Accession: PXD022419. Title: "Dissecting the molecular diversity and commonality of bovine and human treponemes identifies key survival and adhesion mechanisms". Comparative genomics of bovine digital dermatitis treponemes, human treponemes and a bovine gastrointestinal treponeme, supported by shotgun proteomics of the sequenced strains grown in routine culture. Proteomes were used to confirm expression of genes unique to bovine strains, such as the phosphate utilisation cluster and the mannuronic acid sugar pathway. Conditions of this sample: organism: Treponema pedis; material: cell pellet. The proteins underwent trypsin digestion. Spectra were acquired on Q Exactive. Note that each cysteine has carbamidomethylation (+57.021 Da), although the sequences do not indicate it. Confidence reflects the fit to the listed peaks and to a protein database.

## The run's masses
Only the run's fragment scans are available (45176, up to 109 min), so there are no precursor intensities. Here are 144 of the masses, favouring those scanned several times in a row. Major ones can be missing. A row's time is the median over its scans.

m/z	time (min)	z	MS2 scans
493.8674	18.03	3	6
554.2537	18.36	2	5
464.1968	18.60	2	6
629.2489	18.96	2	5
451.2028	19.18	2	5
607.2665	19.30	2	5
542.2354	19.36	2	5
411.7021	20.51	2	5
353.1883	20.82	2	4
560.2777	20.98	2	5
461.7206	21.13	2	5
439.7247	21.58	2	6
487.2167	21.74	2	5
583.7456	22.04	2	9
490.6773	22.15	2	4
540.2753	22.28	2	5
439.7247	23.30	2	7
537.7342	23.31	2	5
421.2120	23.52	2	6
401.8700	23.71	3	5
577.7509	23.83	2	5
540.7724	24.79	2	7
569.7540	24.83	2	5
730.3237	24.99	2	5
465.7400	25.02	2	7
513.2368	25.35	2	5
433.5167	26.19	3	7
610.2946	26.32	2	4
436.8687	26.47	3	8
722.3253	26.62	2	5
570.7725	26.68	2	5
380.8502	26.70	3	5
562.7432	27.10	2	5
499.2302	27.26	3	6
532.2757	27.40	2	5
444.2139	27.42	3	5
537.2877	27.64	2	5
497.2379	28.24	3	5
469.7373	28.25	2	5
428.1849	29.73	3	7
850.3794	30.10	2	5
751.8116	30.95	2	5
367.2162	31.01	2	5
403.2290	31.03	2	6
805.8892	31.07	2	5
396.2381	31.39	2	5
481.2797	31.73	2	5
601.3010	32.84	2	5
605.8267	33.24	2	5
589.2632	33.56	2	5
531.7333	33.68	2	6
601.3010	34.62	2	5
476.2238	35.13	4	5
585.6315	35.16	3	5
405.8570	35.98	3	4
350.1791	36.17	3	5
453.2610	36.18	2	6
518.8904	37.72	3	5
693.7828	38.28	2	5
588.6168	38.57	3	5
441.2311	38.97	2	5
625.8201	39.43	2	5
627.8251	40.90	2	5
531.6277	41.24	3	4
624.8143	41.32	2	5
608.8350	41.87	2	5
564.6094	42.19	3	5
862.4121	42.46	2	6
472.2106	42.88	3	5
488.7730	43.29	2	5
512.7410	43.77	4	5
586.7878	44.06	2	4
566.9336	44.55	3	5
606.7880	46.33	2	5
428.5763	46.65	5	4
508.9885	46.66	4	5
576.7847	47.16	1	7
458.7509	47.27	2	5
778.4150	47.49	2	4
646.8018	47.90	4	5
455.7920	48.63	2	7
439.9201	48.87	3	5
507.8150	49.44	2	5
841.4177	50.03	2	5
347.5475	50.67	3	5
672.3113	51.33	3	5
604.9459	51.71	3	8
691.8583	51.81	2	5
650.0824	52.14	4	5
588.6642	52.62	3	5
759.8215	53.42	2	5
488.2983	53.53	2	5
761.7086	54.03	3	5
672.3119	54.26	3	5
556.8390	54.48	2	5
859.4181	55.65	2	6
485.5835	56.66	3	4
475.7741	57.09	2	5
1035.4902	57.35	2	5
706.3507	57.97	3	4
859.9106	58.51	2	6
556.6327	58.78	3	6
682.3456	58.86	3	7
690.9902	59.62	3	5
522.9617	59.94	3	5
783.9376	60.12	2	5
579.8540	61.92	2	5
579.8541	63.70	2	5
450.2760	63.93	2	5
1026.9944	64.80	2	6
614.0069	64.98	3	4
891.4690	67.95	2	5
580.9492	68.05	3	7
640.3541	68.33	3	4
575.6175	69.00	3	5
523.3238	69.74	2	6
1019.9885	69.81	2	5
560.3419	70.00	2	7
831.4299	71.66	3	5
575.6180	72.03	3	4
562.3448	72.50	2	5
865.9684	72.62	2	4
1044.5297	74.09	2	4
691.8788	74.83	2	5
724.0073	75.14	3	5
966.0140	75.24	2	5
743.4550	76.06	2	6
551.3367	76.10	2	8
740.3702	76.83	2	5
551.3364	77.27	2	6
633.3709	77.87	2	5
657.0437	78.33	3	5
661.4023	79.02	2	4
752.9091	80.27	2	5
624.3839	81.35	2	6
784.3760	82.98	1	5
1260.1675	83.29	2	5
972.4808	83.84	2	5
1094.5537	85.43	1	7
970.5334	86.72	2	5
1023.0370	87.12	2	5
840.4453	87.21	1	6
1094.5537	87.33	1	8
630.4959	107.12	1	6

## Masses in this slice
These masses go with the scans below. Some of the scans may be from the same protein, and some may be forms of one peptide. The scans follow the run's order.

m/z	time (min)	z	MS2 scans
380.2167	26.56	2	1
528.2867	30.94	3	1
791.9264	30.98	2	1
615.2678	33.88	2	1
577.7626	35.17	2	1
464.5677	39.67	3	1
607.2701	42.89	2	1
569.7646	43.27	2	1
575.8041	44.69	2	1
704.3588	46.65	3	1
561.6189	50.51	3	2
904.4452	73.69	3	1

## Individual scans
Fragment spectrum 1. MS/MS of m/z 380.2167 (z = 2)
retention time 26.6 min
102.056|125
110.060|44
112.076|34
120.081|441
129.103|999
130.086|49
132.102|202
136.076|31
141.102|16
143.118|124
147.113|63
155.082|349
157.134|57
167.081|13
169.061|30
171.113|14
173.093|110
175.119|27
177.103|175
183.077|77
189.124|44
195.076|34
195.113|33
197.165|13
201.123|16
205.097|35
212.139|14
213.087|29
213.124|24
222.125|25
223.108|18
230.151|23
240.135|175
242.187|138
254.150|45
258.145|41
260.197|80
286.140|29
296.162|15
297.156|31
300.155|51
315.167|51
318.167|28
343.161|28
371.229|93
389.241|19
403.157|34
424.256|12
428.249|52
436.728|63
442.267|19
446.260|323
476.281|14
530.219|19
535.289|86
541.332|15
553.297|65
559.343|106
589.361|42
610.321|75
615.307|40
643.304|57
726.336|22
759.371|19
Peaks accounted for: {"132.102": "y_1 +I", "189.124": "y_2 +G", "318.167": "y_3 +E", "446.260": "y_4 +K", "559.343": "y_5 +L", "442.267": "b_4", "171.113": "y_2-H2O", "300.155": "y_3-H2O", "428.249": "y_4-H2O", "541.332": "y_5-H2O", "183.077": "b_2-H2O", "296.162": "b_3-H2O", "424.256": "b_4-H2O", "213.124": "b_4-NH3 2+", "553.297": "b_5-H2O", "610.321": "b_6-H2O", "102.056": "a_1", "173.093": "a_2", "297.156": "internal KEG-H2O", "315.167": "internal KEG", "371.229": "internal LKE"}
What it could be:
#1 EALKEGI 99%

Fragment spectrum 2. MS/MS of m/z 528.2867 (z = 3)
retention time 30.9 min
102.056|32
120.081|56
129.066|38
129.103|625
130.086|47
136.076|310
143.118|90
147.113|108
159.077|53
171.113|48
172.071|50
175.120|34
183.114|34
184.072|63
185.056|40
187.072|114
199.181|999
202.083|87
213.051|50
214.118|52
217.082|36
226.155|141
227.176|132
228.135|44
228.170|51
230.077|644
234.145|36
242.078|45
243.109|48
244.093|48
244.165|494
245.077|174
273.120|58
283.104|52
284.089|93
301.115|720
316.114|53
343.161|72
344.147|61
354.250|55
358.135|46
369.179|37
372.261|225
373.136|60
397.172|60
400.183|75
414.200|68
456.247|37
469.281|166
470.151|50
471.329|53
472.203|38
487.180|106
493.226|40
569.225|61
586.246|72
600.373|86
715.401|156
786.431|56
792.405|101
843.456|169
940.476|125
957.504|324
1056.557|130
Peaks accounted for: {"147.113": "y_1 +K", "244.165": "y_2 +P", "372.261": "y_3 +K", "471.329": "y_4 +V", "600.373": "y_5 +E", "715.401": "y_6 +D", "786.431": "y_7 +A", "843.456": "y_8 +G", "957.504": "y_9 +N", "1056.557": "y_10 +V", "227.176": "b_2 +LI", "456.247": "b_4 +ND", "129.103": "y_1-H2O", "130.086": "y_1-NH3", "226.155": "y_2-H2O", "354.250": "y_3-H2O", "940.476": "y_9-NH3", "199.181": "a_2", "243.109": "internal NGA", "244.093": "internal GAD", "301.115": "internal NDA", "316.114": "internal ADE", "343.161": "internal IND", "344.147": "internal DEV", "358.135": "internal NGAD", "373.136": "internal GADE", "400.183": "internal NDAV", "414.200": "internal INDA", "102.056": "immonium E"}
What it could be:
#1 LINDAVNGADEVKPK 99%

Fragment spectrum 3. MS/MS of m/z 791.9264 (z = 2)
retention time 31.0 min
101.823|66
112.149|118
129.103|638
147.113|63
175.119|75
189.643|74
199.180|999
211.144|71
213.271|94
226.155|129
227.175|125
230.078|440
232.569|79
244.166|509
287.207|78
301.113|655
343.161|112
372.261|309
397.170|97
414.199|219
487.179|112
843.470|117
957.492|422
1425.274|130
Same neutral mass as scan 2, in a different charge state and at about the same time. The peaks in common include scan 2's b_2, y_1, y_2, y_3 and y_9.
Peaks accounted for: {"147.113": "y_1 +K", "244.166": "y_2 +P", "372.261": "y_3 +K", "957.492": "y_9", "227.175": "b_2 +LI", "129.103": "y_1-H2O", "226.155": "y_2-H2O", "199.180": "a_2", "230.078": "internal ND", "301.113": "internal NDA", "343.161": "internal IND", "414.199": "internal INDA"}
What it could be:
#1 LINDAVNGADEVKPK 90%

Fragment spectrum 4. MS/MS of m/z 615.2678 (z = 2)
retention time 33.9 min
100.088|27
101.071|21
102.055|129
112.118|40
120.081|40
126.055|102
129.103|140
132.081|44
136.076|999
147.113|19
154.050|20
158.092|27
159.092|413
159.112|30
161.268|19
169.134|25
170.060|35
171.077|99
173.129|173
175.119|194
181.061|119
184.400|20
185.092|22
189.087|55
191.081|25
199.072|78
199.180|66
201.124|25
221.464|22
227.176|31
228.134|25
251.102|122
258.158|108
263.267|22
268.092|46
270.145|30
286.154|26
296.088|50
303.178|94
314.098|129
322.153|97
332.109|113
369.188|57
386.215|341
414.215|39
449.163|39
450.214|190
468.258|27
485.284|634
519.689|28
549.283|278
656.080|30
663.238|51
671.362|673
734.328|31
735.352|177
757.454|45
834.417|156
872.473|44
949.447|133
Peaks accounted for: {"175.119": "y_1 +R", "322.153": "y_2 +M(ox)", "450.214": "y_3 +Q", "549.283": "y_4 +V", "735.352": "y_5 +W", "332.109": "b_3 +ESD", "158.092": "y_1-NH3", "258.158": "y_2-CH4SO", "386.215": "y_3-CH4SO", "485.284": "y_4-CH4SO", "671.362": "y_5-CH4SO", "949.447": "y_7-CH4SO", "199.072": "b_2-H2O", "314.098": "b_3-H2O", "663.238": "b_5-H2O", "102.055": "a_1", "189.087": "a_2", "228.134": "internal VQ", "286.154": "internal WV", "414.215": "internal WVQ", "101.071": "immonium Q", "136.076": "immonium Y", "159.092": "immonium W"}
What it could be:
#1 ESDYWVQM(ox)R 99%

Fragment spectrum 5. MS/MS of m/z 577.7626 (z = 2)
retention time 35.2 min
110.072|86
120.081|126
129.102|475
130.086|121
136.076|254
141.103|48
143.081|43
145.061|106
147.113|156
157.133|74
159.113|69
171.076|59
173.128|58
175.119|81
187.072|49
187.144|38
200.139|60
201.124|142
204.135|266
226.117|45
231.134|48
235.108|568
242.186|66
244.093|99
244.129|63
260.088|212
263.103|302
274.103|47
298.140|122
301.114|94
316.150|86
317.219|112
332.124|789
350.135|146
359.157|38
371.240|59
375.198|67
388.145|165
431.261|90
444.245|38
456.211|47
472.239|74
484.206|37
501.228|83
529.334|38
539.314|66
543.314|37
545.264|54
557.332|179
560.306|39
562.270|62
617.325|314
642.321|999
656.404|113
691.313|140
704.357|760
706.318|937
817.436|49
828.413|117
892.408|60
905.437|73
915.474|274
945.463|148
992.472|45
Peaks accounted for: {"175.119": "y_1 +R", "706.318": "y_6", "263.103": "b_2 +DF", "350.135": "b_3 +S", "545.264": "y_5-CH4SO", "642.321": "y_6-CH4SO", "332.124": "b_3-H2O", "235.108": "a_2", "120.081": "immonium F"}
What it could be:
#1 DFSVPSEM(ox)AR 90%

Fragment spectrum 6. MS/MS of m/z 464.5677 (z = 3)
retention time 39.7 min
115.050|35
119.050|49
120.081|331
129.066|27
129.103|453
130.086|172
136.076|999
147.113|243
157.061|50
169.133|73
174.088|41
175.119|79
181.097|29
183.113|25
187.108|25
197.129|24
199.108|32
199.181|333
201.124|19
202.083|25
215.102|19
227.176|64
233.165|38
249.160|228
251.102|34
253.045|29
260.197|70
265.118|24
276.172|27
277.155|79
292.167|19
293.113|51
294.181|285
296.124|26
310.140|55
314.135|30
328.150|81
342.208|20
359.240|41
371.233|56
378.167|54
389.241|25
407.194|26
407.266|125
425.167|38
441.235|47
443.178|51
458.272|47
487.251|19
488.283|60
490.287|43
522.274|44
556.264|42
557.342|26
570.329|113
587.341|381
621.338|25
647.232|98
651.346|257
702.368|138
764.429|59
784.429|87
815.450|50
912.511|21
Peaks accounted for: {"147.113": "y_1 +K", "294.181": "y_2 +F", "407.266": "y_3 +L", "570.329": "y_4 +Y", "784.429": "y_6 +DV", "202.083": "b_2 +NS", "129.103": "y_1-H2O", "130.086": "y_1-NH3", "276.172": "y_2-H2O", "277.155": "y_2-NH3", "296.124": "b_5-NH3 2+", "174.088": "a_2", "187.108": "internal DV-CO", "215.102": "internal DV", "292.167": "internal YK", "378.167": "internal DVY", "407.194": "internal DYK", "120.081": "immonium F", "136.076": "immonium Y"}
What it could be:
#1 NSDYKDVYLFK 99%
Probable second peptide in the scan: LLDPTELK, charge 2, m/z 464.77; its peaks: b_2 227.176, y_2 260.197, y_3 389.241, y_4 490.287, y_5 587.341, y_6 702.368, y_7 815.450

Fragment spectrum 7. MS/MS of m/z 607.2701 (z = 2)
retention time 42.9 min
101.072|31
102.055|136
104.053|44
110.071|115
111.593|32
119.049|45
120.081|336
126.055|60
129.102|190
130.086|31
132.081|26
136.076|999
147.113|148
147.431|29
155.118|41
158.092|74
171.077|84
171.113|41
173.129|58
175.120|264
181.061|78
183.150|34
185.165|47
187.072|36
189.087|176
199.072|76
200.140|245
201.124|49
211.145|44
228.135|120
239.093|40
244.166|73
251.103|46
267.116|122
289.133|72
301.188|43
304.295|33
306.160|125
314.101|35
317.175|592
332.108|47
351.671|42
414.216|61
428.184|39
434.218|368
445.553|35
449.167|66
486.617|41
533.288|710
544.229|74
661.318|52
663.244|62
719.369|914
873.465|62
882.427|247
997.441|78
Relative to scan 4, this peptide measures about 16.00 Da lighter. The peaks in common include that scan's b_3 and y_1. Shifted by that mass: scan 4's y_2 to 306.160, y_3 to 434.218, y_4 to 533.288, y_5 to 719.369.
Peaks accounted for: {"175.120": "y_1 +R", "306.160": "y_2 +M", "434.218": "y_3 +Q", "533.288": "y_4 +V", "719.369": "y_5 +W", "882.427": "y_6 +Y", "997.441": "y_7 +D", "332.108": "b_3 +ESD", "158.092": "y_1-NH3", "289.133": "y_2-NH3", "351.671": "y_5-NH3 2+", "199.072": "b_2-H2O", "314.101": "b_3-H2O", "663.244": "b_5-H2O", "102.055": "a_1", "189.087": "a_2", "200.140": "internal VQ-CO", "228.135": "internal VQ", "414.216": "internal WVQ", "101.072": "immonium Q", "104.053": "immonium M", "136.076": "immonium Y"}
What it could be:
#1 ESDYWVQMR 99%

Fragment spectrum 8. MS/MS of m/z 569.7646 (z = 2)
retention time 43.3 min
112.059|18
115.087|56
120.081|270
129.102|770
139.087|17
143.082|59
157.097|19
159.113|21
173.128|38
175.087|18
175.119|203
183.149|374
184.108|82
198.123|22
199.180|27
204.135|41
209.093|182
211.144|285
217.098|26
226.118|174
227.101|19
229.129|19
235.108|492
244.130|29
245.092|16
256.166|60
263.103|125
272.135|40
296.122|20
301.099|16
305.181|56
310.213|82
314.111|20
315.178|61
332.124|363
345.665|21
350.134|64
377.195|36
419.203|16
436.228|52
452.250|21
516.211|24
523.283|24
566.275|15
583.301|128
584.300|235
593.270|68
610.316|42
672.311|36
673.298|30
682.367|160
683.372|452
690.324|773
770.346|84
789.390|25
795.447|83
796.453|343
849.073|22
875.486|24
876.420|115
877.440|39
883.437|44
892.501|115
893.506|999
Compared with scan 5, the neutral mass is about 16.00 Da lighter. Recurring here: that scan's b_2, b_3 and y_1. Shifted by that mass: scan 5's y_6 to 690.324.
Peaks accounted for: {"175.119": "y_1 +R", "377.195": "y_3 +MA", "593.270": "y_5 +SE", "690.324": "y_6 +P", "345.665": "y_6 2+", "789.390": "y_7 +V", "876.420": "y_8 +S", "263.103": "b_2 +DF", "350.134": "b_3 +S", "229.129": "y_2-NH3", "672.311": "y_6-H2O", "673.298": "y_6-NH3", "245.092": "b_2-H2O", "332.124": "b_3-H2O", "235.108": "a_2", "516.211": "internal PSEMA", "120.081": "immonium F"}
What it could be:
#1 DFSVPSEMAR 99%
Probable second peptide in the scan: AALLCSAFTGK, charge 2, m/z 569.80; its peaks: b_2 143.082, y_2 204.135, b_3 256.166, y_3 305.181, y_4 452.250, y_5 523.283, y_6 610.316, y_7 770.346, y_8 883.437

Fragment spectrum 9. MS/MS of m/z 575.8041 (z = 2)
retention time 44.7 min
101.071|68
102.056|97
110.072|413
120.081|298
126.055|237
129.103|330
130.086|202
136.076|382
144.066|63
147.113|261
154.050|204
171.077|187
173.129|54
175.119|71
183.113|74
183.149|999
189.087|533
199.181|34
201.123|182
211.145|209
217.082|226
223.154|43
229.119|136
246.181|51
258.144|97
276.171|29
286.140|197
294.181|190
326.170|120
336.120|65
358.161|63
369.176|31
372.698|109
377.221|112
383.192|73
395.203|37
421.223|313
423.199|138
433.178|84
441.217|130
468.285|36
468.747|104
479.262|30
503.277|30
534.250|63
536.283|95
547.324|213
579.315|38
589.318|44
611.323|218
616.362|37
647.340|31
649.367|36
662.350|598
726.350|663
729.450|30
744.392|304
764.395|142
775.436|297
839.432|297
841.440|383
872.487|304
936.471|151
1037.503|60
Peaks accounted for: {"147.113": "y_1 +K", "246.181": "y_2 +V", "589.318": "y_5 +EDV", "1037.503": "y_9", "229.119": "b_2 +ID", "286.140": "b_3 +G", "129.103": "y_1-H2O", "130.086": "y_1-NH3", "201.123": "a_2", "258.144": "a_3", "102.056": "immonium E", "136.076": "immonium Y"}
What it could be:
#1 IDGYIEDVVK 90%
Probable second peptide in the scan: SEPIDGLM(ox)FK, charge 2, m/z 576.79; its peaks: b_2 217.082, y_2 294.181, y_3 441.217, y_5 611.323, y_6 726.350, y_7 839.432

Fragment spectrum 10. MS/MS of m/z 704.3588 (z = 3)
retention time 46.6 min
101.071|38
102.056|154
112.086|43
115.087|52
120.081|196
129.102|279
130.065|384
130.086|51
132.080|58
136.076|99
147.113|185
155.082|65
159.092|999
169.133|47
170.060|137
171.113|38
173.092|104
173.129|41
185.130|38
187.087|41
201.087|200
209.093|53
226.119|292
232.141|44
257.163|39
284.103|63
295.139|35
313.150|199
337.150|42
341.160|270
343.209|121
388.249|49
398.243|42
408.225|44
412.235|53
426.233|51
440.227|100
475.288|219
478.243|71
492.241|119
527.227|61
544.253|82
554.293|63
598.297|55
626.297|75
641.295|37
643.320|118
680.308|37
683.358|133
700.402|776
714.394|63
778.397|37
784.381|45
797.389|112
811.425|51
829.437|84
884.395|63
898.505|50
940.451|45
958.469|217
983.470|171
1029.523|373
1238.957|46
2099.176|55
Peaks accounted for: {"147.113": "y_1 +K", "388.249": "y_3 +LQ", "475.288": "y_4 +S", "700.402": "y_6 +PQ", "829.437": "y_7 +E", "958.469": "y_8 +E", "1029.523": "y_9 +A", "544.253": "b_4", "643.320": "b_5 +V", "797.389": "b_7 +PG", "983.470": "b_8 +W", "492.241": "b_8 2+", "129.102": "y_1-H2O", "130.086": "y_1-NH3", "257.163": "y_2-H2O", "811.425": "y_7-H2O", "284.103": "b_2-NH3", "527.227": "b_4-NH3", "626.297": "b_5-NH3", "155.082": "internal PG", "171.113": "internal VA", "173.092": "internal AE-CO", "201.087": "internal AE", "226.119": "internal PQ", "295.139": "internal PQS-H2O", "313.150": "internal PQS", "341.160": "internal PGW", "426.233": "internal PQSL", "440.227": "internal VPGW", "554.293": "internal PQSLQ", "101.071": "immonium Q", "102.056": "immonium E", "159.092": "immonium W"}
What it could be:
#1 WNKDVPGWVAEEPQSLQK 99%

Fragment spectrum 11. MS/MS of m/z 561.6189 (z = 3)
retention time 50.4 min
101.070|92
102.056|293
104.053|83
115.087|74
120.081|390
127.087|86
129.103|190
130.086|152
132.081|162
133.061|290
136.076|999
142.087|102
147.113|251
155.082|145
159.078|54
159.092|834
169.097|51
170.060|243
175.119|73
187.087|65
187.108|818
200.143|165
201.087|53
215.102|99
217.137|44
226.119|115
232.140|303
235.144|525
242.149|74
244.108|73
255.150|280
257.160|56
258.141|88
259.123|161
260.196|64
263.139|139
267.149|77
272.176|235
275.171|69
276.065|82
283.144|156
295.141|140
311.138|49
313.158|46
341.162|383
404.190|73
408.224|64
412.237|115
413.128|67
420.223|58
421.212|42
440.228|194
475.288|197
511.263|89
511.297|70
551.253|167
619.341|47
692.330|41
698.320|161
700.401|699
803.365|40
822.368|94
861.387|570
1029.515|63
Relative to scan 10, this peptide measures about 428.22 Da lighter. Recurring here: that scan's y_1, y_4, y_6 and y_9. Moved by the same mass: that scan's b_5 to 215.102 (b_2 here).
Peaks accounted for: {"147.113": "y_1 +K", "275.171": "y_2 +Q", "475.288": "y_4 +SL", "700.401": "y_6 +PQ", "1029.515": "y_9 +AEE", "215.102": "b_2 +DV", "129.103": "y_1-H2O", "130.086": "y_1-NH3", "257.160": "y_2-H2O", "258.141": "y_2-NH3", "187.108": "a_2", "341.162": "internal PGW", "440.228": "internal VPGW", "511.263": "internal PGWVA", "101.070": "immonium Q", "102.056": "immonium E", "159.092": "immonium W"}
What it could be:
#1 DVPGWVAEEPQSLQK 90%

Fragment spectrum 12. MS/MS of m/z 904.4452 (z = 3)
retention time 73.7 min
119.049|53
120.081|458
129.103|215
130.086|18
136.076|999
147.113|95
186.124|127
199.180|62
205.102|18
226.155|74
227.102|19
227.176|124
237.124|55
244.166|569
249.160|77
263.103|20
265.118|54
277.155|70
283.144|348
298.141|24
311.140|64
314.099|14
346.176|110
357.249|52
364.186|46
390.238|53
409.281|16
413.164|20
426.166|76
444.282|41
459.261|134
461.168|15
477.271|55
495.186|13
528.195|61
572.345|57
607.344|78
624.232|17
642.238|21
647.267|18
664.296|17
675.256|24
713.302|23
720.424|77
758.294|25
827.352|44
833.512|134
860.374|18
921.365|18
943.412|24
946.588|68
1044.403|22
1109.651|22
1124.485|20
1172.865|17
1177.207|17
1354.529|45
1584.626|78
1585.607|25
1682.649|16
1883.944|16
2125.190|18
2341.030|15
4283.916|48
Peaks accounted for: {"147.113": "y_1 +K", "244.166": "y_2 +P", "357.249": "y_3 +I", "444.282": "y_4 +S", "607.344": "y_5 +Y", "720.424": "y_6 +L", "833.512": "y_7 +I", "946.588": "y_8 +I", "1109.651": "y_9 +Y", "311.140": "b_2 +YF", "426.166": "b_3 +D", "642.238": "b_5 +SE", "827.352": "b_7 +GK", "1124.485": "b_10 +PEA", "1354.529": "b_12 +DD", "129.103": "y_1-H2O", "130.086": "y_1-NH3", "226.155": "y_2-H2O", "495.186": "b_4-H2O", "624.232": "b_5-H2O", "1584.626": "b_14-H2O", "1585.607": "b_14-NH3", "283.144": "a_2", "186.124": "internal GK", "199.180": "internal II-CO", "227.102": "internal PE", "227.176": "internal II", "237.124": "internal TY-CO", "249.160": "internal YI-CO", "263.103": "internal FD", "265.118": "internal TY", "277.155": "internal YI", "298.141": "internal PEA", "346.176": "internal LYS-H2O", "364.186": "internal LYS", "390.238": "internal YII", "413.164": "internal PEAD", "477.271": "internal ILYS", "528.195": "internal PEADD", "120.081": "immonium F", "136.076": "immonium Y"}
What it could be:
#1 YFDSEGKPEADDFTYIILYSIPK 99%

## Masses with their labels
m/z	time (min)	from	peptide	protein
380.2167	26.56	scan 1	EALKEGI	Lipoprotein (S6A292)
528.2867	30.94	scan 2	LINDAVNGADEVKPK	Lipoprotein (S6A292)
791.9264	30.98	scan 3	LINDAVNGADEVKPK	Lipoprotein (S6A292)
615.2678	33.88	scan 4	ESDYWVQM(ox)R	Lipoprotein (S6A292)
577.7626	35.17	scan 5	DFSVPSEM(ox)AR	Lipoprotein (S6A292)
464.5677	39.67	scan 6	NSDYKDVYLFK	Lipoprotein (S6A292)
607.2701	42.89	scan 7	ESDYWVQMR	Lipoprotein (S6A292)
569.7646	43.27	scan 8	DFSVPSEMAR	Lipoprotein (S6A292)
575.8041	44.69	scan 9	IDGYIEDVVK	Lipoprotein (S6A292)
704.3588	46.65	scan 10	WNKDVPGWVAEEPQSLQK	Lipoprotein (S6A292)
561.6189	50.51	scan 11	DVPGWVAEEPQSLQK	Lipoprotein (S6A292)
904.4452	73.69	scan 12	YFDSEGKPEADDFTYIILYSIPK	Lipoprotein (S6A292)

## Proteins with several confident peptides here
- Scans 1, 2, 3, 4, 5, 6, 7, 8, 9, 10, 11 and 12: 9 peptides of Lipoprotein (TPE_2711, S6A292, Treponema pedis). These scans cover residues 49-77, 95-104, 125-134, 147-178, 184-198 and 211-217 of its 217 residues.